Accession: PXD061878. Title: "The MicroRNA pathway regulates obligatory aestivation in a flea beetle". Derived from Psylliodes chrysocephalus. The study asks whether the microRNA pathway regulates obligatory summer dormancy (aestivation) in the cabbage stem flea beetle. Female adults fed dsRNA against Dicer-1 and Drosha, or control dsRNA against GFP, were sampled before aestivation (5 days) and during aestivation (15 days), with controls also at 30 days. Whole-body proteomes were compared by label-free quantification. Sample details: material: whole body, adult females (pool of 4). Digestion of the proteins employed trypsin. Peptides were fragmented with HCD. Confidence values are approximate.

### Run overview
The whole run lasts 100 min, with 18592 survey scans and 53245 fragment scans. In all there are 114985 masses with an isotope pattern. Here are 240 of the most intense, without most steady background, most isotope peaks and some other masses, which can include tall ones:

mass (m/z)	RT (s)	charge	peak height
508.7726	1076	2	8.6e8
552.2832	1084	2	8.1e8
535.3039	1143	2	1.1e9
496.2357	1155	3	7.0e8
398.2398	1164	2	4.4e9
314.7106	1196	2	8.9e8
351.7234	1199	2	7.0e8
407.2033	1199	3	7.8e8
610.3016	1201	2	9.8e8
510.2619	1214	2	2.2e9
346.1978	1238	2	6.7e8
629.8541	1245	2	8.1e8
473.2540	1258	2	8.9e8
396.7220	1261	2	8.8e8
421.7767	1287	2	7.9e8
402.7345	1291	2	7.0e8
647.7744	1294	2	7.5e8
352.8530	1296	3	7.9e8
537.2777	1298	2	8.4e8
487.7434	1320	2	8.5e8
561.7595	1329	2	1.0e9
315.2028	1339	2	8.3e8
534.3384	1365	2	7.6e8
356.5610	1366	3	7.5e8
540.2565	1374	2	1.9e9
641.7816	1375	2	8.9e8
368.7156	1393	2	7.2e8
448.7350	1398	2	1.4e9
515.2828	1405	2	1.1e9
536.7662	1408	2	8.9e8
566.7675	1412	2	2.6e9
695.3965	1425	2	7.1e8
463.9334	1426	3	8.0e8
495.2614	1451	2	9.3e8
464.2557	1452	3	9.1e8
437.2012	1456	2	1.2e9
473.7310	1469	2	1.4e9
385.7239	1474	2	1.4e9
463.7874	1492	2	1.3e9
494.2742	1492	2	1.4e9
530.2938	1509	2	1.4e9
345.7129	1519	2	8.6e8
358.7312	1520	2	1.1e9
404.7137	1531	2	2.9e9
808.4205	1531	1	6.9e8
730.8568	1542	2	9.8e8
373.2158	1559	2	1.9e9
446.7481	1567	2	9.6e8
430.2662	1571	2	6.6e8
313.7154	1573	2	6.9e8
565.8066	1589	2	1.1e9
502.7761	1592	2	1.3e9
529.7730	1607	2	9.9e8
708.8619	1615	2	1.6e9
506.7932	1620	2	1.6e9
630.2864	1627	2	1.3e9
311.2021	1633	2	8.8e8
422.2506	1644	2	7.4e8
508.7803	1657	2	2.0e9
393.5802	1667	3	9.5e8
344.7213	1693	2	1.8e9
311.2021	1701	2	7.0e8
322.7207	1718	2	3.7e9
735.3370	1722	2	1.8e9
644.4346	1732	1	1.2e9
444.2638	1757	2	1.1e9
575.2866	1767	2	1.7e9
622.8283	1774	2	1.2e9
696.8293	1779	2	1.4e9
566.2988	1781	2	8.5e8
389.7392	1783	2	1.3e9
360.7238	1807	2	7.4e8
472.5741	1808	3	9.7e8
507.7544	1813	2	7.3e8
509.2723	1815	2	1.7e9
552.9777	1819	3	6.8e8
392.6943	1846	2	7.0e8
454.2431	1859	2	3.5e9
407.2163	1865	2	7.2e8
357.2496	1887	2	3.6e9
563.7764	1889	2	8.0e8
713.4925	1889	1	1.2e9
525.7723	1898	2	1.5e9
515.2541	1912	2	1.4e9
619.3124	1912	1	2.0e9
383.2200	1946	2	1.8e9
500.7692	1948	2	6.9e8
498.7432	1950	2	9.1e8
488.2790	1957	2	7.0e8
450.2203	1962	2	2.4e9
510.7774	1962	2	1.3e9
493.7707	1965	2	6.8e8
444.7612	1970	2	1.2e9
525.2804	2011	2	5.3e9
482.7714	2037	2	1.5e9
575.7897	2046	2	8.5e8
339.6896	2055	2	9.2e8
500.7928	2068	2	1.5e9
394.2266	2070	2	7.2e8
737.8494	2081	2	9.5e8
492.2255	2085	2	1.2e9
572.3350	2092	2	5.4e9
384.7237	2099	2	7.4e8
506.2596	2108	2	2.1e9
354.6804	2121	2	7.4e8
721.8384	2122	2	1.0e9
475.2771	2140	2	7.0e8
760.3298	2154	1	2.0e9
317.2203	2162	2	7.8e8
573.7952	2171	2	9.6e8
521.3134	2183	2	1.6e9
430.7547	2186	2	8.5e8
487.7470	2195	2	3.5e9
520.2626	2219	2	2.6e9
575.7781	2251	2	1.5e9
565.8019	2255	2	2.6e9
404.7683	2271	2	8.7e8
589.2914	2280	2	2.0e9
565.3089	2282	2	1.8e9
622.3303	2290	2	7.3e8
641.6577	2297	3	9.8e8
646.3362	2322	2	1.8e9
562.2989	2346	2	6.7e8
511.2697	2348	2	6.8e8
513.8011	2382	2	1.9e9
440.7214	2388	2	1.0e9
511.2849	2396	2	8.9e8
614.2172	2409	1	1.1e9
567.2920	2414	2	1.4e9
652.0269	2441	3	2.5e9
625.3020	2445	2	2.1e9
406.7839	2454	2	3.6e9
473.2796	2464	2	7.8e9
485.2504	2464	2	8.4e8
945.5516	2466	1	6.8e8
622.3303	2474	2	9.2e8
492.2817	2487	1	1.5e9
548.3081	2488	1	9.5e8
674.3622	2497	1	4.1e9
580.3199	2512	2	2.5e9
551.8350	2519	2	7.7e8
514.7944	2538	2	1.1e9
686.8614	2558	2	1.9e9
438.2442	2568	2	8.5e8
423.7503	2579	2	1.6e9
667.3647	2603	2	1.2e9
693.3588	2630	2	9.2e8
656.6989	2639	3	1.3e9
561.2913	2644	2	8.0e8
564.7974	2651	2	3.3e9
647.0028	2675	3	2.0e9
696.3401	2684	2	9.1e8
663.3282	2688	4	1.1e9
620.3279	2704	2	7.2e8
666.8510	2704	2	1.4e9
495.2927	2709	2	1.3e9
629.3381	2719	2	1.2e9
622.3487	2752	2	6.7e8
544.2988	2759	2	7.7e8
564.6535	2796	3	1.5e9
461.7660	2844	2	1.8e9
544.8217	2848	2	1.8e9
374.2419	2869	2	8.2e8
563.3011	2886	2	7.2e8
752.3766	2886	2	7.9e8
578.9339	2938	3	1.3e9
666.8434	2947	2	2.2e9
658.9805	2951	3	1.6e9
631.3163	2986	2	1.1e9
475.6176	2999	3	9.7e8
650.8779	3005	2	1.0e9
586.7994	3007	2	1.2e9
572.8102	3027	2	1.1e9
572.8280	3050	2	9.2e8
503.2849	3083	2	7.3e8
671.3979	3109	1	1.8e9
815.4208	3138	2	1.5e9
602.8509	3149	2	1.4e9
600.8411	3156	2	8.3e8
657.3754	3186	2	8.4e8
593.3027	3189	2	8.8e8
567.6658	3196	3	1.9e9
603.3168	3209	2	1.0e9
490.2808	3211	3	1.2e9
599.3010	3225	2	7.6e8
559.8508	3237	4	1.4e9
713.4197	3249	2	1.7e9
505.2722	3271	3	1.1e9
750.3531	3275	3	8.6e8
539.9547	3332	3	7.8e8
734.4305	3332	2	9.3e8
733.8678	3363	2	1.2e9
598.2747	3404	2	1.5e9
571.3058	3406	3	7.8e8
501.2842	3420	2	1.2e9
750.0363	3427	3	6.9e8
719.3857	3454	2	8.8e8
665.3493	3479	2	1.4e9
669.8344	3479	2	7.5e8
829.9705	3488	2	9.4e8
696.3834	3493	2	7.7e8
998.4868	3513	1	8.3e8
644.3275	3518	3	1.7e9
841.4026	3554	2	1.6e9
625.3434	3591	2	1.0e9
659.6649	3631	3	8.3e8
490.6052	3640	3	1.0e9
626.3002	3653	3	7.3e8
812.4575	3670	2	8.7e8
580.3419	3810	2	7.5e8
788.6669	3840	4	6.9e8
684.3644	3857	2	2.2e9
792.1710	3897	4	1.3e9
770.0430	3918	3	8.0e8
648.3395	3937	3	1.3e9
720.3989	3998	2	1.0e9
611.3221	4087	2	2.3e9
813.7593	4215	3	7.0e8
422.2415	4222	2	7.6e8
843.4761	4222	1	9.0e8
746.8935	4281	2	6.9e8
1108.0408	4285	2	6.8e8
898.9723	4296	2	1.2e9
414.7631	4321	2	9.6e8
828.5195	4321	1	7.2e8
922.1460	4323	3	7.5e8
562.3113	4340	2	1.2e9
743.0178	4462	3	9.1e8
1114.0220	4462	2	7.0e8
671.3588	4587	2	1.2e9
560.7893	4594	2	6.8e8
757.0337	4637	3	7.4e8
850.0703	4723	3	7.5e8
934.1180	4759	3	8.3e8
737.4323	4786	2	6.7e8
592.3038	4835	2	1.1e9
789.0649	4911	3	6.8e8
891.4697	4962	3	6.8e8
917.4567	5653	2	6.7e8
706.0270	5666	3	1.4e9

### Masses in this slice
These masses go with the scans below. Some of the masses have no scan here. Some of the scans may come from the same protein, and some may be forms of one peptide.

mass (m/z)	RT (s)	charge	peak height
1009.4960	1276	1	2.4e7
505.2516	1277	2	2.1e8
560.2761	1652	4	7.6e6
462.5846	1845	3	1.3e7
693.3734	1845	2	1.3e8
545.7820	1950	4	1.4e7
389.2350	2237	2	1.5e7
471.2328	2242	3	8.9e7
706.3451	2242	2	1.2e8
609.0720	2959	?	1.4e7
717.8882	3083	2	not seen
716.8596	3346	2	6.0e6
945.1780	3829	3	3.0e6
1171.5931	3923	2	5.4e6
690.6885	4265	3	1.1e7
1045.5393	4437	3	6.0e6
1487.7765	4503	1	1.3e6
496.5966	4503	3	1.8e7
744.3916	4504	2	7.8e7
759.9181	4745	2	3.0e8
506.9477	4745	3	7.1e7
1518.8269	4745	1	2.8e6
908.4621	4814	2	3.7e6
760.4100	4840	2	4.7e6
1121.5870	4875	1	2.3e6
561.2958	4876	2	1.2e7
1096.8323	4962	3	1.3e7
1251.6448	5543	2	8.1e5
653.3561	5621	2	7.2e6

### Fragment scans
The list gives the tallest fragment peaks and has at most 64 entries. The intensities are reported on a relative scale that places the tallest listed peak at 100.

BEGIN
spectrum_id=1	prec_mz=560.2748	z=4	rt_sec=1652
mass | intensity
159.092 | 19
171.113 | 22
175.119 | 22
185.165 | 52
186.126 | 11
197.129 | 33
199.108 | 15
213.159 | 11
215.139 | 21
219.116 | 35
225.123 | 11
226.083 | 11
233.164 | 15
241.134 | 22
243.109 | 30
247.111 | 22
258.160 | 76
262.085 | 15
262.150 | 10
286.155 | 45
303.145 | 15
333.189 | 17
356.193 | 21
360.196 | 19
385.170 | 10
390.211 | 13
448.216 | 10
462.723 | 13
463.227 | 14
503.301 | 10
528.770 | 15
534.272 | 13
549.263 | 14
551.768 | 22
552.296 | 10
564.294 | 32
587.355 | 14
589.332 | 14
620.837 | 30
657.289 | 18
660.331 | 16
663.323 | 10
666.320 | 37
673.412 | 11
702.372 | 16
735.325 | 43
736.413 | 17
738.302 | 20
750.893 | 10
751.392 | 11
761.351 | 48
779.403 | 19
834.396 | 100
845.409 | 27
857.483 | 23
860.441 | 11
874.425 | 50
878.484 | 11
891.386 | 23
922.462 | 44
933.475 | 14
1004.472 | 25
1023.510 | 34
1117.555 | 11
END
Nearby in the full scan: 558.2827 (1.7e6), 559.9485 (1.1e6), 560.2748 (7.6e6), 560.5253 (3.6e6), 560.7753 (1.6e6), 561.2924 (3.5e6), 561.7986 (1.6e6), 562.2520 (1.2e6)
Proposed peptides:
* HPEWMGPYLGPKPSDENKR (prob. 0.90)
Protein: Calponin-homology (CH) domain-containing protein (PSYICH_LOCUS7591, A0A9P0CUG5)
Peak labels: 159.092 [imm W], 175.119 [y1], 564.294 [y10^2], 620.837 [y11^2], 702.372 [y12^2], 738.302 [b6], 750.893 [y13^2], 751.392 [y13^2 13C], 779.403 [y14^2], 845.409 [y7]

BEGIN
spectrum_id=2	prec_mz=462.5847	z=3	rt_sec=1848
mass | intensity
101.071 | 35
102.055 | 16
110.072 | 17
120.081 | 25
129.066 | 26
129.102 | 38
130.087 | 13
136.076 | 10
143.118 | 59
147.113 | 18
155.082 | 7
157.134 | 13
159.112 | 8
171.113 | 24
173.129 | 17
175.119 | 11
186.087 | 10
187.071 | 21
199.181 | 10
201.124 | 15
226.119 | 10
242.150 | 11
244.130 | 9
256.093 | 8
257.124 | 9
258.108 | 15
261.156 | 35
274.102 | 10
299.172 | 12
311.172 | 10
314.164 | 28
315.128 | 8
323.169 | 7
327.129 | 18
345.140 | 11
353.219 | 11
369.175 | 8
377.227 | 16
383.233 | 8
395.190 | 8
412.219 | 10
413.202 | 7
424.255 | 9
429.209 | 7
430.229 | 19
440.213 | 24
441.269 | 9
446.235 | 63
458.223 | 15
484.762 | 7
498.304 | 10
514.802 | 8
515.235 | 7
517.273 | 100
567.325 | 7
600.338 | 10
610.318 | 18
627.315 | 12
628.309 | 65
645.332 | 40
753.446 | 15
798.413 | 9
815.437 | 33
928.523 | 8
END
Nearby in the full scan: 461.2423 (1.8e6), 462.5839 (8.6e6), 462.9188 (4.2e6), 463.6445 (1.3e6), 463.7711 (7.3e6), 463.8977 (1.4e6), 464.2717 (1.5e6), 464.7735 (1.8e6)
Proposed peptides:
* AGESIIGLQAGQNK (prob. 0.99)
Protein: Calponin-homology (CH) domain-containing protein (PSYICH_LOCUS7591, A0A9P0CUG5)
Peak labels: 101.071 [a2], 102.055 [imm E], 129.066 [b2], 129.102 [y1-H2O], 130.087 [y1-NH3], 143.118 [internal IG-CO], 147.113 [y1], 171.113 [internal IG], 173.129 [internal SI-CO], 186.087 [internal GQ], 187.071 [internal GE], 201.124 [internal SI], 242.150 [internal LQ], 244.130 [y2-NH3], 256.093 [internal GES-H2O], 257.124 [internal QAG], 258.108 [b3], 261.156 [y2], 274.102 [internal GES], 299.172 [internal GLQ], 323.169 [y6^2], 327.129 [b4-H2O], 345.140 [b4], 429.209 [y4-NH3], 430.229 [a5], 440.213 [b5-H2O], 446.235 [y4], 458.223 [b5], 517.273 [y5], 610.318 [b7-H2O], 628.309 [y6-NH3], 645.332 [y6], 798.413 [y8-NH3], 815.437 [y8], 928.523 [y9]

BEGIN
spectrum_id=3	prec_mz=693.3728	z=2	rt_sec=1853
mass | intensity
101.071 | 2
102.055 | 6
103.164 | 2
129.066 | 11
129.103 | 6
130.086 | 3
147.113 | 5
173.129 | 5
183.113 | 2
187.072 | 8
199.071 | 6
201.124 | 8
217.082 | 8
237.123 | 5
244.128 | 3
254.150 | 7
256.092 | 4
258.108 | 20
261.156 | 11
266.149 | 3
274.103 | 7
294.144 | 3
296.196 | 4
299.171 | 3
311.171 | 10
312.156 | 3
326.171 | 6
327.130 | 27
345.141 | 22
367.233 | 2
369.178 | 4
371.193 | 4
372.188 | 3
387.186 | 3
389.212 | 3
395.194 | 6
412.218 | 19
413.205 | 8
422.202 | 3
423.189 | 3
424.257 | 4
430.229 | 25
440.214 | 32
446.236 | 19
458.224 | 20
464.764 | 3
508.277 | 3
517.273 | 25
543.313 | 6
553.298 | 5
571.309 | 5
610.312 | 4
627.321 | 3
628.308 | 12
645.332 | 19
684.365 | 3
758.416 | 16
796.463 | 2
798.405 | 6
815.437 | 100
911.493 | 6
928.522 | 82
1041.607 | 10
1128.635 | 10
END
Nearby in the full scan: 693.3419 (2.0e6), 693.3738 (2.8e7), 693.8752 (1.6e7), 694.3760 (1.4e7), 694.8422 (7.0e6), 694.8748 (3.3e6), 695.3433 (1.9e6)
Same neutral mass as scan 2, in a different charge state and at about the same time. Shared peaks include that scan's b5, y1, y2, y4, y5, y6, y8 and y9.
Proposed peptides:
* AGESIIGLQAGQNK (prob. 0.99)
Protein: Calponin-homology (CH) domain-containing protein (PSYICH_LOCUS7591, A0A9P0CUG5)
Peak labels: 101.071 [a2], 102.055 [imm E], 129.066 [b2], 129.103 [y1-H2O], 130.086 [y1-NH3], 147.113 [y1], 173.129 [internal SI-CO], 183.113 [internal SI-H2O], 187.072 [internal GE], 199.071 [internal ES-H2O], 201.124 [internal SI], 217.082 [internal ES], 244.128 [y2-NH3], 256.092 [internal GES-H2O], 258.108 [b3], 261.156 [y2], 274.103 [internal GES], 299.171 [internal GLQ], 327.130 [b4-H2O], 345.141 [b4], 372.188 [y3-NH3], 387.186 [internal GESI], 389.212 [y3], 430.229 [a5], 440.214 [b5-H2O], 446.236 [y4], 458.224 [b5], 464.764 [y9^2], 517.273 [y5], 543.313 [a6], 553.298 [b6-H2O], 571.309 [b6], 628.308 [y6-NH3], 645.332 [y6], 684.365 [parent-H2O^2], 758.416 [y7], 798.405 [y8-NH3], 815.437 [y8], 911.493 [y9-NH3], 928.522 [y9], 1041.607 [y10], 1128.635 [y11]

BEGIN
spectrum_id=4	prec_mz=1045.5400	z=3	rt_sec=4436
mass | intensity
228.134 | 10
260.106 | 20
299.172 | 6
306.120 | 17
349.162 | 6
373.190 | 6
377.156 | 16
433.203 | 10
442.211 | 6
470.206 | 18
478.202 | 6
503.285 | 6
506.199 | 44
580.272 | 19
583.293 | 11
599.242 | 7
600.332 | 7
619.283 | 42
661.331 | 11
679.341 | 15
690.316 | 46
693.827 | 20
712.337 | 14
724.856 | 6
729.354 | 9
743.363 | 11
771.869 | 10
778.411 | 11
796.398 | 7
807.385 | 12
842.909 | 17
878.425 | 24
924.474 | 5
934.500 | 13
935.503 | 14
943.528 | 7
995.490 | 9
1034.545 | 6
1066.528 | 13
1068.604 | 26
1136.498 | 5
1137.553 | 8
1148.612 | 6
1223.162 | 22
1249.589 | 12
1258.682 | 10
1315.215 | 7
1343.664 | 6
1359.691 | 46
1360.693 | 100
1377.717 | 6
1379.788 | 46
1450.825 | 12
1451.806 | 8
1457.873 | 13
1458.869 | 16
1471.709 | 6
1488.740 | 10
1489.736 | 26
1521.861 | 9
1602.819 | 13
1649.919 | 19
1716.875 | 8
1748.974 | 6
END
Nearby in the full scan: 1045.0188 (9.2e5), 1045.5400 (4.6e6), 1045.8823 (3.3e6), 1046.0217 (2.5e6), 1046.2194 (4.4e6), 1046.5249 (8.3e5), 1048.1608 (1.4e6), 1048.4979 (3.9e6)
Proposed peptides:
* [Gln->pyro-Glu]-QGHAELAPYDAIHVGAAAPTLPQQLVDQLK (prob. 0.90)
Protein: Protein-L-isoaspartate(D-aspartate) O-methyltransferase (PSYICH_LOCUS1285, A0A9P0CHX1)
Peak labels: 228.134 [internal VGA], 299.172 [internal VGAA], 306.120 [b3], 349.162 [a4], 377.156 [b4], 478.202 [a5], 503.285 [y4], 506.199 [b5], 619.283 [b6], 690.316 [b7], 693.827 [b13^2], 743.363 [b14^2], 771.869 [b15^2], 807.385 [b16^2], 842.909 [b17^2], 878.425 [b18^2], 943.528 [y18^2], 1068.604 [y9], 1136.498 [b11], 1223.162 [y23^2], 1249.589 [b12], 1258.682 [y24^2], 1315.215 [y25^2], 1379.788 [y12], 1450.825 [y13], 1521.861 [y14], 1649.919 [y16], 1748.974 [y17]

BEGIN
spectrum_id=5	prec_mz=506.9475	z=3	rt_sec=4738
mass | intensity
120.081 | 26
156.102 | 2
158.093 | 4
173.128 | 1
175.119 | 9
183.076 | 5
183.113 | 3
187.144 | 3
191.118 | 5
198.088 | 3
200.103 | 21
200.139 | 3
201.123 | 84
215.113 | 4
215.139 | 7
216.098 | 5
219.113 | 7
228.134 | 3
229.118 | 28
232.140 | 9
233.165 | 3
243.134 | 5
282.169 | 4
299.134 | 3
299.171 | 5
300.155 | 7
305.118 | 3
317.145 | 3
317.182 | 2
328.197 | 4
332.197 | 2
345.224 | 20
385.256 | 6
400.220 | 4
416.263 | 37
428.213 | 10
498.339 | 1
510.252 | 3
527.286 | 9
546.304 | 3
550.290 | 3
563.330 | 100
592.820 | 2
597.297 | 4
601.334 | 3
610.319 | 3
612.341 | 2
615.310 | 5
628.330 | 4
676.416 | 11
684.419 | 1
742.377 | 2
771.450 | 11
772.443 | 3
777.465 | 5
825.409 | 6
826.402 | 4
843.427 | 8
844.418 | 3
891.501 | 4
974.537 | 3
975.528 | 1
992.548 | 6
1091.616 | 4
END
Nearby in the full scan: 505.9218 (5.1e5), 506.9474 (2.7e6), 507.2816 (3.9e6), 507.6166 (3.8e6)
Proposed peptides:
* DIAQVTNTLFALGR (prob. 0.99)
Protein: Calponin-homology (CH) domain-containing protein (PSYICH_LOCUS7591, A0A9P0CUG5)
Peak labels: 120.081 [imm F], 158.093 [y1-NH3], 175.119 [y1], 187.144 [internal TL-CO], 191.118 [internal FA-CO], 198.088 [internal TN-H2O], 200.103 [internal AQ], 200.139 [internal QV-CO], 201.123 [a2], 215.113 [y2-NH3], 215.139 [internal TL], 216.098 [internal TN], 219.113 [internal FA], 228.134 [internal QV], 229.118 [b2], 232.140 [y2], 282.169 [y5^2], 299.134 [internal TNT-H2O], 299.171 [internal AQV], 300.155 [b3], 317.145 [internal TNT], 328.197 [y3-NH3], 332.197 [internal LFA], 345.224 [y3], 400.220 [a4], 416.263 [y4], 428.213 [b4], 510.252 [b5-NH3], 527.286 [b5], 563.330 [y5], 601.334 [y11-H2O^2], 610.319 [b6-H2O], 628.330 [b6], 676.416 [y6], 742.377 [b7], 777.465 [y7], 825.409 [b8-H2O], 826.402 [b8-NH3], 843.427 [b8], 891.501 [y8], 974.537 [y9-H2O], 975.528 [y9-NH3], 992.548 [y9], 1091.616 [y10]

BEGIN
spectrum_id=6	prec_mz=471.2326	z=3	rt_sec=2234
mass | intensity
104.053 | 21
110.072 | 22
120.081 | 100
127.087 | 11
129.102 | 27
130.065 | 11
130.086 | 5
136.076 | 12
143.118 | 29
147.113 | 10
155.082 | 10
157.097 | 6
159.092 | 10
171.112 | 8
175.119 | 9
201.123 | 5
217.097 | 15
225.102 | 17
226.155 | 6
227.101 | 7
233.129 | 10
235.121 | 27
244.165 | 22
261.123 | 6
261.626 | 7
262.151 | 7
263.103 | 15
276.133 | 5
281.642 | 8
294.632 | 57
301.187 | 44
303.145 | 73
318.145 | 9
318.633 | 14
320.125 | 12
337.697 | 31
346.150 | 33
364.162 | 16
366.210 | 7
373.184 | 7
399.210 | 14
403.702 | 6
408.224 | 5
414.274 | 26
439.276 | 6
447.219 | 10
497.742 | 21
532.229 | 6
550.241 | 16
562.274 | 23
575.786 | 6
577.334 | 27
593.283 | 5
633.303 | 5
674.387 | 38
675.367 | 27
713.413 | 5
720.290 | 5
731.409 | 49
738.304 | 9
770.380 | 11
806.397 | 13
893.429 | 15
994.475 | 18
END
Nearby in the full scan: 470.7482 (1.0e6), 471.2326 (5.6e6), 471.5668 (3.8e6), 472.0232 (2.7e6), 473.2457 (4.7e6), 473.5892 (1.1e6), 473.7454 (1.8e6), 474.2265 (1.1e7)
Against scan 1, this peptide measures about 826.39 Da lighter. Shared peaks include scan 1's b6. Moved by the same mass, divided by the ion's charge: that scan's y13^2 to 337.697 (y6^2 here), y14^2 to 366.210 (y7^2 here).
Proposed peptides:
* HPEWMGPYLGPK (prob. 0.99)
Protein: Calponin-homology (CH) domain-containing protein (PSYICH_LOCUS7591, A0A9P0CUG5)
Peak labels: 104.053 [imm M], 110.072 [imm H], 129.102 [y1-H2O], 130.086 [y1-NH3], 136.076 [imm Y], 147.113 [y1], 159.092 [imm W], 226.155 [y2-H2O], 235.121 [b2], 244.165 [y2], 301.187 [y3], 318.145 [internal GPY], 337.697 [y6^2], 346.150 [b3-H2O], 364.162 [b3], 366.210 [y7^2], 414.274 [y4], 532.229 [b4-H2O], 550.241 [b4], 577.334 [y5], 674.387 [y6], 720.290 [b6-H2O], 731.409 [y7], 738.304 [b6]

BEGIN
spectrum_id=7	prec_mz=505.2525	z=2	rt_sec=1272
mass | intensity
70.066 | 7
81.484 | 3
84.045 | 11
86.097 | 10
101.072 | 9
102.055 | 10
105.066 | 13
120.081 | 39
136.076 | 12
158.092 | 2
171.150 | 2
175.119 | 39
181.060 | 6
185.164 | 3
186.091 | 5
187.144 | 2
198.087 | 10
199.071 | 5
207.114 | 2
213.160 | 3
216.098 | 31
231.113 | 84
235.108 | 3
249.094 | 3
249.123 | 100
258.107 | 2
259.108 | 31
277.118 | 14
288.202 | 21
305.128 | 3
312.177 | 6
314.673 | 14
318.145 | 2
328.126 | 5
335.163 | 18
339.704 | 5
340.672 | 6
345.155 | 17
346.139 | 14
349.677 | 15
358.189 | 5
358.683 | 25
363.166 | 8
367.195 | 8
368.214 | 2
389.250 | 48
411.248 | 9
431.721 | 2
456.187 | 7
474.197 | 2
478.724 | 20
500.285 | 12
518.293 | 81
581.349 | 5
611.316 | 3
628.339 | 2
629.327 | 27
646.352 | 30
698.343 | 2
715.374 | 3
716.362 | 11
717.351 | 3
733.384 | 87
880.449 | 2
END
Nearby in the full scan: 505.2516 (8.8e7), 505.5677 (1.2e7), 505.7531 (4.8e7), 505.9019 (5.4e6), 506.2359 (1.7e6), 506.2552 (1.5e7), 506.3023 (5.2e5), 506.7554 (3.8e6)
Proposed peptides:
* EFSQETLR (prob. 0.99)
Protein: Calponin-homology (CH) domain-containing protein (PSYICH_LOCUS7591, A0A9P0CUG5)
Peak labels: 84.045 [imm E-H2O], 86.097 [imm L/I], 101.072 [imm Q], 102.055 [a1], 120.081 [imm F], 158.092 [y1-NH3], 175.119 [y1], 198.087 [internal SQ-H2O], 207.114 [internal FS-CO], 216.098 [internal SQ], 235.108 [internal FS], 249.123 [a2], 258.107 [internal QE], 259.108 [b2-H2O], 277.118 [b2], 288.202 [y2], 314.673 [y5-H2O^2], 345.155 [internal FSQ-H2O], 346.139 [b3-H2O], 358.189 [y6-H2O^2], 358.683 [y6-NH3^2], 363.166 [internal FSQ], 367.195 [y6^2], 389.250 [y3], 431.721 [y7-H2O^2], 474.197 [b4-H2O], 500.285 [y4-H2O], 518.293 [y4], 628.339 [y5-H2O], 629.327 [y5-NH3], 646.352 [y5], 715.374 [y6-H2O], 716.362 [y6-NH3], 733.384 [y6], 880.449 [y7]

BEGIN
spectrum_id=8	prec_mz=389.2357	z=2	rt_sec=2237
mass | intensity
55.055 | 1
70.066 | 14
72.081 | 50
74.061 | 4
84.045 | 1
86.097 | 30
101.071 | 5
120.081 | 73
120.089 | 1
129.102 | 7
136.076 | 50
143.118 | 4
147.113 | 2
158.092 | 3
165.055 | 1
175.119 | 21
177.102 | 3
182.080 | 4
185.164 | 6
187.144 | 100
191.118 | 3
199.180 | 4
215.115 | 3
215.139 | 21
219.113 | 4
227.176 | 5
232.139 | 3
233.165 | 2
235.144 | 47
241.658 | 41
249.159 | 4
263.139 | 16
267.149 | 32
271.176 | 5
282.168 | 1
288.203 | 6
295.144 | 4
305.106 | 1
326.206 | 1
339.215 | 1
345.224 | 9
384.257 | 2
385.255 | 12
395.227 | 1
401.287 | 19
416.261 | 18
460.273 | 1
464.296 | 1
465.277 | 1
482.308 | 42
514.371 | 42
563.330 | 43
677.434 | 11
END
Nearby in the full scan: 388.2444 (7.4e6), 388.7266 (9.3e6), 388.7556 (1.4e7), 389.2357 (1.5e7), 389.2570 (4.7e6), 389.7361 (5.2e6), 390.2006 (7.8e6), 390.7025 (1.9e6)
Proposed peptides:
* TIFALGR (prob. 0.50)
* TLFALGR (prob. 0.50)
Leucine and isoleucine cannot be told apart here.
Protein: Calponin-homology (CH) domain-containing protein (PSYICH_LOCUS7591, A0A9P0CUG5)
Peak labels for the first candidate: 74.061 [a1], 86.097 [imm L/I], 120.081 [imm F], 158.092 [y1-NH3], 175.119 [y1], 187.144 [a2], 191.118 [internal FA-CO], 215.115 [y2-NH3], 215.139 [b2], 219.113 [internal FA], 232.139 [y2], 282.168 [y5^2], 345.224 [y3], 416.261 [y4], 563.330 [y5]

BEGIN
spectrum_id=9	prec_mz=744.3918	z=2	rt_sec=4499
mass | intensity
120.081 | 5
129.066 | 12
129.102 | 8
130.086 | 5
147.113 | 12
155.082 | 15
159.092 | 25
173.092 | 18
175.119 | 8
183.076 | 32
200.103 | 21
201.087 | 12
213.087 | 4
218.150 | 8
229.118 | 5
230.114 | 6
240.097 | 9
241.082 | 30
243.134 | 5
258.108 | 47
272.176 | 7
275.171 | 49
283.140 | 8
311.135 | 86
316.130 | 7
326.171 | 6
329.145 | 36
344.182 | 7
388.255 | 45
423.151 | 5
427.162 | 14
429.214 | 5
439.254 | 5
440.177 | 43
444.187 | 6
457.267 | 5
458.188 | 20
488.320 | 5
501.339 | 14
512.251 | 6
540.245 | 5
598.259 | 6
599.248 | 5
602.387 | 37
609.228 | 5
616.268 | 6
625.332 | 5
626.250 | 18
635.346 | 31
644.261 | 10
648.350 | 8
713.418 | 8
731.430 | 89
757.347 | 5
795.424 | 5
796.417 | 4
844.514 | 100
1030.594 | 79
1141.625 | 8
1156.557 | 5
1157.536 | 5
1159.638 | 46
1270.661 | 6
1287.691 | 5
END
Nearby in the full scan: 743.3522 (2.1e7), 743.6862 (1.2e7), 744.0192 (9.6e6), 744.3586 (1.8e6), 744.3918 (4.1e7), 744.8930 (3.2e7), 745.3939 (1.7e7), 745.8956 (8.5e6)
Proposed peptides:
* EAQEWIETILGAK (prob. 0.99)
Protein: Calponin-homology (CH) domain-containing protein (PSYICH_LOCUS7591, A0A9P0CUG5)
Peak labels: 129.066 [internal GA], 129.102 [y1-H2O], 130.086 [y1-NH3], 147.113 [y1], 159.092 [imm W], 173.092 [a2], 183.076 [b2-H2O], 200.103 [internal AQ], 201.087 [b2], 218.150 [y2], 230.114 [internal QE-CO], 240.097 [internal QE-H2O], 243.134 [internal IE], 258.108 [internal QE], 275.171 [y3], 311.135 [b3-H2O], 316.130 [internal EW], 326.171 [internal IET-H2O], 329.145 [b3], 344.182 [internal IET], 388.255 [y4], 429.214 [internal EWI], 440.177 [b4-H2O], 444.187 [internal QEW], 457.267 [internal IETI], 458.188 [b4], 501.339 [y5], 602.387 [y6], 616.268 [a5], 635.346 [y11-H2O^2], 644.261 [b5], 713.418 [y7-H2O], 731.430 [y7], 757.347 [b6], 844.514 [y8], 1030.594 [y9], 1141.625 [y10-H2O], 1159.638 [y10], 1270.661 [y11-NH3], 1287.691 [y11]

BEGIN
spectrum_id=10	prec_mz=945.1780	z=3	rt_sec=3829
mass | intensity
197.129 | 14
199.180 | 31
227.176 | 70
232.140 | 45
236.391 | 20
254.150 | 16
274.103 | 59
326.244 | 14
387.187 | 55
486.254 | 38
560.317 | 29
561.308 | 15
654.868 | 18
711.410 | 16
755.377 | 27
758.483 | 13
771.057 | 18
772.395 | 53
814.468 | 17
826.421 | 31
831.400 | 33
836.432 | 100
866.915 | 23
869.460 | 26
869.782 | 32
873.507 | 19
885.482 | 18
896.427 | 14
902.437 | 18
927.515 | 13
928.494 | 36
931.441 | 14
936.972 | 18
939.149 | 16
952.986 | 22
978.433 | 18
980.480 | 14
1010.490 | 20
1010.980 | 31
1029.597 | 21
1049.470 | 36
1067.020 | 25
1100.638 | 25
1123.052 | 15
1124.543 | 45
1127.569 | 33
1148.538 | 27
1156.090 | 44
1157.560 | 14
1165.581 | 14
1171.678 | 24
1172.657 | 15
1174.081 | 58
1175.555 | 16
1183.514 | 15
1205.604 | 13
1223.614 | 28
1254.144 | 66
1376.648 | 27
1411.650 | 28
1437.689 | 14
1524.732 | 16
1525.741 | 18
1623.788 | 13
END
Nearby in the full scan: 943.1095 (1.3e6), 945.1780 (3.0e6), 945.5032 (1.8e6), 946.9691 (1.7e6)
Proposed peptides:
* LIVPVGPSGGDQTLEQIDKLPDGSIQR isolated at M+1 (prob. 0.90)
Protein: Protein-L-isoaspartate(D-aspartate) O-methyltransferase (PSYICH_LOCUS1285, A0A9P0CHX1)
Peak labels: 199.180 [a2], 227.176 [b2], 254.150 [internal PVG], 326.244 [b3], 560.317 [y5], 755.377 [y7-NH3], 772.395 [y7], 836.432 [y24^3], 885.482 [y8], 1127.569 [y21^2], 1156.090 [y22^2], 1205.604 [y23^2], 1254.144 [y24^2]

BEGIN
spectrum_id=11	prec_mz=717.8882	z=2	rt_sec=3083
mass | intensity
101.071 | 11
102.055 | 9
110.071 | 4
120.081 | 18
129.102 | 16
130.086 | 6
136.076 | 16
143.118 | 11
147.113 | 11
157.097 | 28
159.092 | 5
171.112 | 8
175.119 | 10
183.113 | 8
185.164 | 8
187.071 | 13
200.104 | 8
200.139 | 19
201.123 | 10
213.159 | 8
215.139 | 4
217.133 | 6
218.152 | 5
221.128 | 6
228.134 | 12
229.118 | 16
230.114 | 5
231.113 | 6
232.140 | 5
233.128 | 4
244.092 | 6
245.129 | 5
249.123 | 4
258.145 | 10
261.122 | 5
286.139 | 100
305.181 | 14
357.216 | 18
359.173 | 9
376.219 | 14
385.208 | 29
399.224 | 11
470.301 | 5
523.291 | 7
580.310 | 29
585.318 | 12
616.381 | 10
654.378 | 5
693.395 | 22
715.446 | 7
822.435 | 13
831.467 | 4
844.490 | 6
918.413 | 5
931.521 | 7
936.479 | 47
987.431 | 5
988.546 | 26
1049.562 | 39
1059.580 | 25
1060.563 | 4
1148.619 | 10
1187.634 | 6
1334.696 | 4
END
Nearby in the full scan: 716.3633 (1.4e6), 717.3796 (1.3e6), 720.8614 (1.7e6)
Proposed peptides:
* VGEVINELGFASAK isolated at M+1 (prob. 0.99)
Protein: Alpha-tubulin N-acetyltransferase (PSYICH_LOCUS11627, A0A9P0CZQ5)
Peak labels: 102.055 [imm E], 120.081 [imm F], 129.102 [a2], 130.086 [y1-NH3], 143.118 [internal LG-CO], 147.113 [y1], 157.097 [b2], 171.112 [internal LG], 185.164 [internal VI-CO], 187.071 [internal GE], 200.139 [y2-H2O], 201.123 [y2-NH3], 213.159 [internal VI], 218.152 [y2], 228.134 [internal IN], 229.118 [internal EV], 230.114 [internal ASA], 244.092 [internal NE], 258.145 [a3], 286.139 [b3], 305.181 [y3], 357.216 [a4], 376.219 [y4], 385.208 [b4], 399.224 [internal GEVI], 523.291 [y5], 580.310 [y6], 693.395 [y7], 822.435 [y8], 936.479 [y9], 1049.562 [y10], 1334.696 [y13]

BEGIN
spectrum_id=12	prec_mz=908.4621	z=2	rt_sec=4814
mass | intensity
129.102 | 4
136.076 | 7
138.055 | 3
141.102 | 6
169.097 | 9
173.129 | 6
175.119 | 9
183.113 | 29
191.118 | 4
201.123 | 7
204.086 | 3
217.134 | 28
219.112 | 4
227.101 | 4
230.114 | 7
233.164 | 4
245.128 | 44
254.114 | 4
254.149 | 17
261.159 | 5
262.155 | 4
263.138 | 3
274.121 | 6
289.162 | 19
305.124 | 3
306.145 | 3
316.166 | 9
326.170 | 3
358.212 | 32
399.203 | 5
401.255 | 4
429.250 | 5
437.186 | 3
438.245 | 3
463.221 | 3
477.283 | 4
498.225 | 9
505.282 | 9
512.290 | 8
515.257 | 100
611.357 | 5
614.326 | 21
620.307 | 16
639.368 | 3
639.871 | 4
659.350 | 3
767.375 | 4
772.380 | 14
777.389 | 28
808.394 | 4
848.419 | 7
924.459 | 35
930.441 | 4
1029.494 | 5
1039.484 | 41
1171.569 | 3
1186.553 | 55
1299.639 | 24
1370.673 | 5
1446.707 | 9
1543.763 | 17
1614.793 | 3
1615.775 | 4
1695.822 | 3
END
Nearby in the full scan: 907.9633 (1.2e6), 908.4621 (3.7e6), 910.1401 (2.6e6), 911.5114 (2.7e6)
Proposed peptides:
* VTAPFLFDFYVPENR isolated at M+1 (prob. 0.99)
Protein: Alpha-tubulin N-acetyltransferase (PSYICH_LOCUS11627, A0A9P0CZQ5)
Peak labels: 136.076 [imm Y], 141.102 [internal AP-CO], 169.097 [internal AP], 173.129 [a2], 175.119 [y1], 183.113 [b2-H2O], 201.123 [b2], 217.134 [internal PF-CO], 227.101 [internal PE], 233.164 [internal FL-CO], 245.128 [internal PF], 254.149 [b3-H2O], 261.159 [internal FL], 263.138 [internal YV], 289.162 [y2], 316.166 [internal APF], 326.170 [internal VPE], 358.212 [internal PFL], 429.250 [internal APFL], 505.282 [internal PFLF], 515.257 [y4], 611.357 [b6-H2O], 614.326 [y5], 620.307 [internal PFLFD], 767.375 [internal PFLFDF], 772.380 [y12^2], 777.389 [y6], 924.459 [y7], 1039.484 [y8], 1186.553 [y9], 1299.639 [y10], 1446.707 [y11], 1543.763 [y12], 1614.793 [y13]

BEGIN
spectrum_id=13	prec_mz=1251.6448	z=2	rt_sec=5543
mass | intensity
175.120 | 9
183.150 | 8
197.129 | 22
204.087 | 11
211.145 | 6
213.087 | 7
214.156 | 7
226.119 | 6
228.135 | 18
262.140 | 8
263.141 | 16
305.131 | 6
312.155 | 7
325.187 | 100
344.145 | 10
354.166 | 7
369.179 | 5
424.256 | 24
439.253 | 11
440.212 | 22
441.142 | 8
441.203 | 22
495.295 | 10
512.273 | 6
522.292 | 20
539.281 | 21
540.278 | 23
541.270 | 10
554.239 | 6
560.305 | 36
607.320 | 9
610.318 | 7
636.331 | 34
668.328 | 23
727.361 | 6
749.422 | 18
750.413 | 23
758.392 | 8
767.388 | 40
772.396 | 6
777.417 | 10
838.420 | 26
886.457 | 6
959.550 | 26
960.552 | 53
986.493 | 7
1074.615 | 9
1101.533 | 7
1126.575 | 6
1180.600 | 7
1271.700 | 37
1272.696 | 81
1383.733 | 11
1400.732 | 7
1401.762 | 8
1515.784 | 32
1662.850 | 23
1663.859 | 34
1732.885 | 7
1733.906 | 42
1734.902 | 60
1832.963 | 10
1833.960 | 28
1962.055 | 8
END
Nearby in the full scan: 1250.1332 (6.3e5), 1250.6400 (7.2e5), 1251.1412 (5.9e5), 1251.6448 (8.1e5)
Proposed peptides:
* DIDPVQVAFDQPTN[Deamidated]PLLNFLDK isolated at M+2 (prob. 0.55)
* DIDPVQVAFDQ[Deamidated]PTNPLLNFLDK isolated at M+2 (prob. 0.30)
Protein: Alpha-tubulin N-acetyltransferase (PSYICH_LOCUS11627, A0A9P0CZQ5)
Peak labels for the first candidate: 262.140 [y2], 312.155 [internal DPV], 325.187 [internal PVQ], 344.145 [b3], 424.256 [internal PVQV], 440.212 [internal DPVQ], 441.203 [b4], 495.295 [internal PVQVA], 522.292 [y4], 636.331 [y5], 668.328 [b6], 749.422 [y6], 758.392 [y13^2], 767.388 [b7], 838.420 [b8], 959.550 [y8], 960.552 [y8 13C], 1272.696 [y11], 1383.733 [y12-NH3], 1400.732 [y12], 1515.784 [y13], 1662.850 [y14], 1663.859 [y14 13C], 1733.906 [y15], 1734.902 [y15 13C], 1832.963 [y16], 1833.960 [y16 13C]

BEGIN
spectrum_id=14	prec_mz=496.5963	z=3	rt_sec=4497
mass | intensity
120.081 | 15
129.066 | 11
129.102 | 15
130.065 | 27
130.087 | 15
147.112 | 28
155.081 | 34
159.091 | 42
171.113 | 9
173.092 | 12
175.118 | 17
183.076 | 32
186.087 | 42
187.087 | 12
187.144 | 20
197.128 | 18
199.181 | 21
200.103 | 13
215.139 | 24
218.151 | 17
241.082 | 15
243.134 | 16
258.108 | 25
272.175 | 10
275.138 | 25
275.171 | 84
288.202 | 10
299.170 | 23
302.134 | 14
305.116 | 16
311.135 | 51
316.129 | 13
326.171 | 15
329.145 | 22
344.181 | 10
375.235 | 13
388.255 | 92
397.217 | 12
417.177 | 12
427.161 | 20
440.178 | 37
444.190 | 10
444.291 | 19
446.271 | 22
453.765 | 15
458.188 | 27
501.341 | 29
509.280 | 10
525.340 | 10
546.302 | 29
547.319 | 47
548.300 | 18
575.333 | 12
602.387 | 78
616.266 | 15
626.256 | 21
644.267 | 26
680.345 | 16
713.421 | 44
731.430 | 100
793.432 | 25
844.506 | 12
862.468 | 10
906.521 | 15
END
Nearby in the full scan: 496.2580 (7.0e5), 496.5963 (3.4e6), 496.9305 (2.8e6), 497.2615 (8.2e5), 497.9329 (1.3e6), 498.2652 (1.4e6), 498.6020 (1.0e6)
Same neutral mass as scan 9, at another charge and at about the same time. The peaks in common include that scan's y1, y2, y3, y4, y5, y6, y7 and y8.
Proposed peptides:
* EAQEWIETILGAK (prob. 0.99)
Protein: Calponin-homology (CH) domain-containing protein (PSYICH_LOCUS7591, A0A9P0CUG5)
Peak labels: 129.066 [internal GA], 129.102 [y1-H2O], 130.087 [y1-NH3], 147.112 [y1], 159.091 [imm W], 171.113 [internal LG], 173.092 [a2], 183.076 [b2-H2O], 187.144 [internal TI-CO], 197.128 [internal TI-H2O], 200.103 [internal AQ], 215.139 [internal TI], 218.151 [y2], 243.134 [internal IE], 258.108 [internal QE], 275.171 [y3], 311.135 [b3-H2O], 316.129 [internal EW], 326.171 [internal IET-H2O], 329.145 [b3], 344.181 [internal IET], 388.255 [y4], 440.178 [b4-H2O], 444.190 [internal QEW], 458.188 [b4], 501.341 [y5], 602.387 [y6], 626.256 [b5-H2O], 644.267 [b5], 713.421 [y7-H2O], 731.430 [y7], 844.506 [y8]

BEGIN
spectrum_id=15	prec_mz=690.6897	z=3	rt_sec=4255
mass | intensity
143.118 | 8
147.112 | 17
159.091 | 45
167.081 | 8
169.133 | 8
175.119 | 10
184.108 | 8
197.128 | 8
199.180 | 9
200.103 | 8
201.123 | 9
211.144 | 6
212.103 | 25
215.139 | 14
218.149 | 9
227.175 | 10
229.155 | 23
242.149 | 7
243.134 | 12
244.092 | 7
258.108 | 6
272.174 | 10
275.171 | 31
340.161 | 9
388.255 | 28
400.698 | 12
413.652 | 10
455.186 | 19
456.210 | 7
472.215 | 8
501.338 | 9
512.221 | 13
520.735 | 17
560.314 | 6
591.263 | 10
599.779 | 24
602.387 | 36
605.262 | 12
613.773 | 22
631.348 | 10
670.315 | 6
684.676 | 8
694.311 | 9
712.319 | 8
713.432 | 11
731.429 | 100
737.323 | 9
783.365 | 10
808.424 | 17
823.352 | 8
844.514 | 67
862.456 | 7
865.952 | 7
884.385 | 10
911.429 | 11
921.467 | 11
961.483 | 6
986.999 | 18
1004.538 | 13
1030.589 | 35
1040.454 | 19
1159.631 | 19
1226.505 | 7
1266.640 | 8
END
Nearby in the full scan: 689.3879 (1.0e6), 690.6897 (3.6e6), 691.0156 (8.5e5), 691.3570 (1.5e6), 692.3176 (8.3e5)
Relative to scan 9, this peptide measures about 582.28 Da heavier. Recurring here: scan 9's y3, y4, y5, y6, y7, y8, y9 and y10. Moved by the same mass: that scan's b2 to 783.365 (b7 here), b3 to 911.429 (b8 here), b4 to 1040.454 (b9 here).
Proposed peptides:
* PNQDKEAQEWIETILGAK (prob. 0.99)
Protein: Calponin-homology (CH) domain-containing protein (PSYICH_LOCUS7591, A0A9P0CUG5)
Peak labels: 147.112 [y1], 159.091 [imm W], 184.108 [a2], 197.128 [internal TI-H2O], 199.180 [internal IL-CO], 200.103 [internal AQ], 201.123 [y2-NH3], 212.103 [b2], 215.139 [internal TI], 218.149 [y2], 227.175 [internal IL], 242.149 [internal LGA], 243.134 [internal IE], 244.092 [internal QD], 258.108 [internal QE], 275.171 [y3], 340.161 [b3], 388.255 [y4], 455.186 [b4], 456.210 [b8^2], 501.338 [y5], 512.221 [b9-NH3^2], 520.735 [b9^2], 602.387 [y6], 605.262 [b10-NH3^2], 613.773 [b10^2], 670.315 [b11^2], 684.676 [parent-H2O^3], 694.311 [b6-H2O], 712.319 [b6], 731.429 [y7], 783.365 [b7], 844.514 [y8], 865.952 [y15^2], 911.429 [b8], 921.467 [y16-NH3^2], 986.999 [y17^2], 1030.589 [y9], 1040.454 [b9], 1159.631 [y10]

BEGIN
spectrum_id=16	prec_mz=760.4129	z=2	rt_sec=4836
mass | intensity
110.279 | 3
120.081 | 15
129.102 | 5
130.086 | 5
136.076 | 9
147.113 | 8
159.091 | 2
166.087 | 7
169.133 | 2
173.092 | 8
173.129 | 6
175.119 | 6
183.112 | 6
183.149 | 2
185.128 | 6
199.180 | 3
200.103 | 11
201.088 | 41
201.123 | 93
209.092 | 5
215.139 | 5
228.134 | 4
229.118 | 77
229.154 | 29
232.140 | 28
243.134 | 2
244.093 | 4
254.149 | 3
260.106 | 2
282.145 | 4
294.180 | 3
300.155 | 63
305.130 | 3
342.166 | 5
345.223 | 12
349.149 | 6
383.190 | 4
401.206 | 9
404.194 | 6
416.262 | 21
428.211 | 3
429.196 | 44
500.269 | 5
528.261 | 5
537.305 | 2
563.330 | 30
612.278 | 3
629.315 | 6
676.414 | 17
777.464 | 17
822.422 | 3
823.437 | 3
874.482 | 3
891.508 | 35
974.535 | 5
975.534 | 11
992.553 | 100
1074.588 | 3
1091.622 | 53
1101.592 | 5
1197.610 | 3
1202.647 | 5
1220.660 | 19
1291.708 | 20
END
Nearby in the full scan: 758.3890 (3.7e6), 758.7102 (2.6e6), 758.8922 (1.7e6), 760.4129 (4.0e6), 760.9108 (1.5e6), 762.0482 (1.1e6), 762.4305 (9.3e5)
Against scan 5, the neutral mass is about 0.99 Da heavier. The peaks in common include that scan's y3, y4, y5, y6, y7, y8, y9 and y10. Shifted by that mass: scan 5's b4 to 429.196, b6 to 629.315.
Proposed peptides:
* DIAQ[Deamidated]VTNTLFALGR (prob. 0.99)
Protein: Calponin-homology (CH) domain-containing protein (PSYICH_LOCUS7591, A0A9P0CUG5)
Peak labels: 120.081 [imm F], 173.092 [internal AQ[Deamidated]-CO], 175.119 [y1], 185.128 [internal IA], 201.088 [internal AQ[Deamidated]], 201.123 [a2], 215.139 [internal TL], 229.118 [b2], 232.140 [y2], 282.145 [b3-H2O], 300.155 [b3], 345.223 [y3], 401.206 [a4], 416.262 [y4], 429.196 [b4], 500.269 [a5], 528.261 [b5], 537.305 [y10-H2O^2], 563.330 [y5], 629.315 [b6], 676.414 [y6], 777.464 [y7], 874.482 [y8-NH3], 891.508 [y8], 974.535 [y9-H2O], 975.534 [y9-NH3], 992.553 [y9], 1074.588 [y10-NH3], 1091.622 [y10], 1202.647 [y11-H2O], 1220.660 [y11], 1291.708 [y12]

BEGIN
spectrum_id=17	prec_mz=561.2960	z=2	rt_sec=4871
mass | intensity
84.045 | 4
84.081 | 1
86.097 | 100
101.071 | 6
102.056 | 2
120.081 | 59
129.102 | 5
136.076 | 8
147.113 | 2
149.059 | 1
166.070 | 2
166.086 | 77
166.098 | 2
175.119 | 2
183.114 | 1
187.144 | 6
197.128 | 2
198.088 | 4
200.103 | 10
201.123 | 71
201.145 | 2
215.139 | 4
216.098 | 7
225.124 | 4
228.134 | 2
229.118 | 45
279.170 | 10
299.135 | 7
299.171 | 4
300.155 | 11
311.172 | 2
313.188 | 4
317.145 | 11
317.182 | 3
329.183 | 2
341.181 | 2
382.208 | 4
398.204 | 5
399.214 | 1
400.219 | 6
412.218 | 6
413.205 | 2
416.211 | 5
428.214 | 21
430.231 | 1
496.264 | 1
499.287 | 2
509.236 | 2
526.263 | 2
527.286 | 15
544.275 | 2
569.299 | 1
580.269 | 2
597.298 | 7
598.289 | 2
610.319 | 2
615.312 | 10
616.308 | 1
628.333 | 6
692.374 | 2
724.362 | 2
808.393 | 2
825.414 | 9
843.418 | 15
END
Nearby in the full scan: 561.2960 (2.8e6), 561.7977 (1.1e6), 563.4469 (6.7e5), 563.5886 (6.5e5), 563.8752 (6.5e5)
Compared with scan 5, the neutral mass is about 397.24 Da lighter. The peaks in common include scan 5's b2, b3, b4, b5, b6 and b8. Moved by the same mass: that scan's y5 to 166.086 (y1 here), y6 to 279.170 (y2 here).
Proposed peptides:
* DIAQVTNTLF (prob. 0.99)
Protein: Calponin-homology (CH) domain-containing protein (PSYICH_LOCUS7591, A0A9P0CUG5)
Peak labels: 84.045 [imm Q-NH3], 86.097 [imm L/I], 101.071 [imm Q], 120.081 [imm F], 166.086 [y1], 187.144 [internal TL-CO], 197.128 [internal TL-H2O], 198.088 [internal TN-H2O], 200.103 [internal AQ], 201.123 [a2], 215.139 [internal TL], 216.098 [internal TN], 228.134 [internal QV], 229.118 [b2], 279.170 [y2], 299.135 [internal TNT-H2O], 299.171 [internal AQV], 300.155 [b3], 311.172 [internal QVT-H2O], 313.188 [internal IAQ], 317.145 [internal TNT], 329.183 [internal QVT], 400.219 [a4], 416.211 [internal VTNT], 428.214 [b4], 430.231 [internal TNTL], 499.287 [a5], 527.286 [b5], 610.319 [b6-H2O], 628.333 [b6], 724.362 [b7-H2O], 825.414 [b8-H2O], 843.418 [b8]

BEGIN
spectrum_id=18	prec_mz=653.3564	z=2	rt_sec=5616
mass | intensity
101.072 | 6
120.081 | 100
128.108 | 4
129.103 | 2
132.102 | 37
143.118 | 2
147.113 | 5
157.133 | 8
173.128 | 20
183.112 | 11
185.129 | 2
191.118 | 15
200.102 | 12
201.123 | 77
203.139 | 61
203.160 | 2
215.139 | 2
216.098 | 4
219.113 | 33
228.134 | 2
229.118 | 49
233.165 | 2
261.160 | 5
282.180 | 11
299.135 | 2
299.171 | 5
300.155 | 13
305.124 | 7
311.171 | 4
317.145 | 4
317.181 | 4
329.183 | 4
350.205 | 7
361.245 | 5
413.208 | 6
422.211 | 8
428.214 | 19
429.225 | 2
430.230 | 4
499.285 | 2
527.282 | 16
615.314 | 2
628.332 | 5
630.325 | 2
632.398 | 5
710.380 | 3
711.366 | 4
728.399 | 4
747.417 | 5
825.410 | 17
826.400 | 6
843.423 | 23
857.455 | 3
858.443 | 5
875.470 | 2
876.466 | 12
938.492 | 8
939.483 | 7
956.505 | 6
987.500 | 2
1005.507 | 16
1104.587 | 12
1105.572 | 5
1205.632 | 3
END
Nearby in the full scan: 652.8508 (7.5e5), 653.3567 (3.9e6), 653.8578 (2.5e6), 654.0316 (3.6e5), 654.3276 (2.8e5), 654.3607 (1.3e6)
Compared with scan 17, this peptide measures about 184.12 Da heavier. Shared peaks include that scan's b2, b3, b4, b5, b6 and b8. Shifted by that mass: that scan's y1 to 350.205 (y3 here).
Proposed peptides:
* DIAQVTNTLFAL (prob. 0.99)
Protein: Calponin-homology (CH) domain-containing protein (PSYICH_LOCUS7591, A0A9P0CUG5)
Peak labels: 101.072 [imm Q], 120.081 [imm F], 132.102 [y1], 185.129 [y2-H2O], 191.118 [internal FA-CO], 200.102 [internal AQ], 201.123 [a2], 203.139 [y2], 215.139 [internal TL], 216.098 [internal TN], 219.113 [internal FA], 228.134 [internal QV], 229.118 [b2], 233.165 [internal LF-CO], 261.160 [internal LF], 299.135 [internal TNT-H2O], 299.171 [internal AQV], 300.155 [b3], 311.171 [internal QVT-H2O], 317.145 [internal TNT], 329.183 [internal QVT], 350.205 [y3], 428.214 [b4], 430.230 [internal TNTL], 499.285 [a5], 527.282 [b5], 628.332 [b6], 825.410 [b8-H2O], 826.400 [b8-NH3], 843.423 [b8], 938.492 [b9-H2O], 939.483 [b9-NH3], 956.505 [b9]

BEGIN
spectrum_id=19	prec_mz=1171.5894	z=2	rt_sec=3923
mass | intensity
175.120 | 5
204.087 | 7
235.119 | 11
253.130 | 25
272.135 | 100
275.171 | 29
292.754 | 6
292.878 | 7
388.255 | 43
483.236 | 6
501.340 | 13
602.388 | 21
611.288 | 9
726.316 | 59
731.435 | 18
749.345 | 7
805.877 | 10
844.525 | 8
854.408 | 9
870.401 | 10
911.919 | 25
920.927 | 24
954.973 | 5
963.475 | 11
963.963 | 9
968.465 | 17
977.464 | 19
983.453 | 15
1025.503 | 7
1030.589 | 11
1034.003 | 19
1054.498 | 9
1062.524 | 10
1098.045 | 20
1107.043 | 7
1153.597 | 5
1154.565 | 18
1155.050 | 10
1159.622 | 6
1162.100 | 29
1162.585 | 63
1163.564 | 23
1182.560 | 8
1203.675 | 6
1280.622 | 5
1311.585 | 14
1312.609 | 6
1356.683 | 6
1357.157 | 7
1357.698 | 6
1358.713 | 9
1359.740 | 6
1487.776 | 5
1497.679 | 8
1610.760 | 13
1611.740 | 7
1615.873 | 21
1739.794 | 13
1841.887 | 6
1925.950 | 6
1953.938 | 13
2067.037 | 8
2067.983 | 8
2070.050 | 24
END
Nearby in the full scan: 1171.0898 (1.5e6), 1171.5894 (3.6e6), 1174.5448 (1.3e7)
Proposed peptides:
* RDPNQDKEAQEWIETILGAK isolated at M+1 (prob. 0.99)
Protein: Calponin-homology (CH) domain-containing protein (PSYICH_LOCUS7591, A0A9P0CUG5)
Peak labels: 272.135 [b2], 275.171 [y3], 388.255 [y4], 483.236 [b4], 501.340 [y5], 602.388 [y6], 611.288 [b5], 726.316 [b6], 731.435 [y7], 749.345 [b12^2], 805.877 [b13^2], 844.525 [y8], 854.408 [b7], 870.401 [b14^2], 911.919 [b15-H2O^2], 920.927 [b15^2], 968.465 [b16-H2O^2], 977.464 [b16^2], 983.453 [b8], 1025.503 [b17-NH3^2], 1030.589 [y9], 1034.003 [b17^2], 1054.498 [b9], 1062.524 [b18^2], 1098.045 [b19^2], 1159.622 [y10], 1162.100 [parent-H2O^2], 1162.585 [parent-NH3^2], 1182.560 [b10], 1311.585 [b11], 1358.713 [y12], 1487.776 [y13], 1497.679 [b12], 1610.760 [b13], 1615.873 [y14], 1739.794 [b14], 1953.938 [b16], 2067.037 [b17], 2070.050 [y18]

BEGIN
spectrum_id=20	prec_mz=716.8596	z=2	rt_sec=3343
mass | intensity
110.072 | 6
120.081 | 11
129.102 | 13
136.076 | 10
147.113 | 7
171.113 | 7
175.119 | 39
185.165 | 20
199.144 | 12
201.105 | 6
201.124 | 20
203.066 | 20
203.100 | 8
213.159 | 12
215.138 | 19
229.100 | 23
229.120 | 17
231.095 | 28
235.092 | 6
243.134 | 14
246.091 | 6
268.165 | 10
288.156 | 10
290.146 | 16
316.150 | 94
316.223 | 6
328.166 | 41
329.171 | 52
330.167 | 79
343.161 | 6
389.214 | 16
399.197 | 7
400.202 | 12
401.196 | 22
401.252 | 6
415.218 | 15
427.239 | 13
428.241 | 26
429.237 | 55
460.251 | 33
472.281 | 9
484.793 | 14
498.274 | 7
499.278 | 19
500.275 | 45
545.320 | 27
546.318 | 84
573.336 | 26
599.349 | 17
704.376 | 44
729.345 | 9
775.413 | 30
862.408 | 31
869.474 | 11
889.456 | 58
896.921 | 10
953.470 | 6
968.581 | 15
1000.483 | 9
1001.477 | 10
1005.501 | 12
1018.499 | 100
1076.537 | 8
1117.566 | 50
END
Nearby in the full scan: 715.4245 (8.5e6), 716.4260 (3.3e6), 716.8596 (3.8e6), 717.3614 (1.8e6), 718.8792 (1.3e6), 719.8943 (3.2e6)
Proposed peptides:
* SDIVENAMLAVDR (prob. 0.99)
Protein: Protein-L-isoaspartate(D-aspartate) O-methyltransferase (PSYICH_LOCUS1285, A0A9P0CHX1)
Peak labels: 175.119 [y1], 203.066 [b2], 288.156 [a3], 290.146 [y2], 316.150 [b3], 343.161 [internal VEN], 389.214 [y3], 415.218 [b4], 460.251 [y4], 573.336 [y5], 704.376 [y6], 729.345 [b7], 775.413 [y7], 889.456 [y8], 1000.483 [y9-H2O], 1001.477 [y9-NH3], 1018.499 [y9], 1117.566 [y10]

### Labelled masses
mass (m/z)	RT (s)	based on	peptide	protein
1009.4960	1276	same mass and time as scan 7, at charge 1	EFSQETLR	Calponin-homology (CH) domain-containing protein (A0A9P0CUG5)
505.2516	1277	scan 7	EFSQETLR	Calponin-homology (CH) domain-containing protein (A0A9P0CUG5)
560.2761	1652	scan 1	HPEWMGPYLGPKPSDENKR	Calponin-homology (CH) domain-containing protein (A0A9P0CUG5)
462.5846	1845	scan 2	AGESIIGLQAGQNK	Calponin-homology (CH) domain-containing protein (A0A9P0CUG5)
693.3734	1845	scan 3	AGESIIGLQAGQNK	Calponin-homology (CH) domain-containing protein (A0A9P0CUG5)
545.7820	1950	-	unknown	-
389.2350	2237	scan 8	TIFALGR (I or L uncertain)	Calponin-homology (CH) domain-containing protein (A0A9P0CUG5)
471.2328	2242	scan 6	HPEWMGPYLGPK	Calponin-homology (CH) domain-containing protein (A0A9P0CUG5)
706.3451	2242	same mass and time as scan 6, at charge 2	HPEWMGPYLGPK	Calponin-homology (CH) domain-containing protein (A0A9P0CUG5)
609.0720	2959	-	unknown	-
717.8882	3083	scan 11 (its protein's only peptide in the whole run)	VGEVINELGFASAK isolated at M+1	Alpha-tubulin N-acetyltransferase (A0A9P0CZQ5) (rests on one peptide)
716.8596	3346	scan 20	SDIVENAMLAVDR	Protein-L-isoaspartate(D-aspartate) O-methyltransferase (A0A9P0CHX1)
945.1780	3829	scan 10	LIVPVGPSGGDQTLEQIDKLPDGSIQR isolated at M+1	Protein-L-isoaspartate(D-aspartate) O-methyltransferase (A0A9P0CHX1)
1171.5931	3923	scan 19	RDPNQDKEAQEWIETILGAK isolated at M+1	Calponin-homology (CH) domain-containing protein (A0A9P0CUG5)
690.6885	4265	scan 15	PNQDKEAQEWIETILGAK	Calponin-homology (CH) domain-containing protein (A0A9P0CUG5)
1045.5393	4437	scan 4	[Gln->pyro-Glu]-QGHAELAPYDAIHVGAAAPTLPQQLVDQLK	Protein-L-isoaspartate(D-aspartate) O-methyltransferase (A0A9P0CHX1)
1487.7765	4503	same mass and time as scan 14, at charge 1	EAQEWIETILGAK	Calponin-homology (CH) domain-containing protein (A0A9P0CUG5)
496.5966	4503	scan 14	EAQEWIETILGAK	Calponin-homology (CH) domain-containing protein (A0A9P0CUG5)
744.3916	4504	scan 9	EAQEWIETILGAK	Calponin-homology (CH) domain-containing protein (A0A9P0CUG5)
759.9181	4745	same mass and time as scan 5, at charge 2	DIAQVTNTLFALGR	Calponin-homology (CH) domain-containing protein (A0A9P0CUG5)
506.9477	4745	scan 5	DIAQVTNTLFALGR	Calponin-homology (CH) domain-containing protein (A0A9P0CUG5)
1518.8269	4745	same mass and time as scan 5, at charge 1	DIAQVTNTLFALGR	Calponin-homology (CH) domain-containing protein (A0A9P0CUG5)
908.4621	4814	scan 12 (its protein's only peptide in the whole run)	VTAPFLFDFYVPENR isolated at M+1	Alpha-tubulin N-acetyltransferase (A0A9P0CZQ5) (rests on one peptide)
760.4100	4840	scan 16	DIAQ[Deamidated]VTNTLFALGR	Calponin-homology (CH) domain-containing protein (A0A9P0CUG5)
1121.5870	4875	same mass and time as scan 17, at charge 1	DIAQVTNTLF	Calponin-homology (CH) domain-containing protein (A0A9P0CUG5)
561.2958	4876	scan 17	DIAQVTNTLF	Calponin-homology (CH) domain-containing protein (A0A9P0CUG5)
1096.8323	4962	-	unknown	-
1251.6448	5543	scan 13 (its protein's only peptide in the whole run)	DIDPVQVAFDQPTN[Deamidated]PLLNFLDK isolated at M+2 (uncertain)	Alpha-tubulin N-acetyltransferase (A0A9P0CZQ5) (rests on one peptide)
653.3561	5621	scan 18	DIAQVTNTLFAL	Calponin-homology (CH) domain-containing protein (A0A9P0CUG5)

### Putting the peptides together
- Scans 1, 2, 3, 5, 6, 7, 8, 9, 14, 15, 16, 17, 18 and 19: 11 peptides of Calponin-homology (CH) domain-containing protein (PSYICH_LOCUS7591, A0A9P0CUG5). These scans cover residues 15-34, 107-120 and 125-165 of its 184 residues.
- Scans 4, 10 and 20: 3 peptides of Protein-L-isoaspartate(D-aspartate) O-methyltransferase (PSYICH_LOCUS1285, A0A9P0CHX1). These scans cover residues 40-52, 160-189 and 194-220 of its 242 residues.
- Scans 11, 12 and 13: 3 peptides of Alpha-tubulin N-acetyltransferase (PSYICH_LOCUS11627, A0A9P0CZQ5). These scans cover residues 41-54, 113-127 and 145-166 of its 239 residues.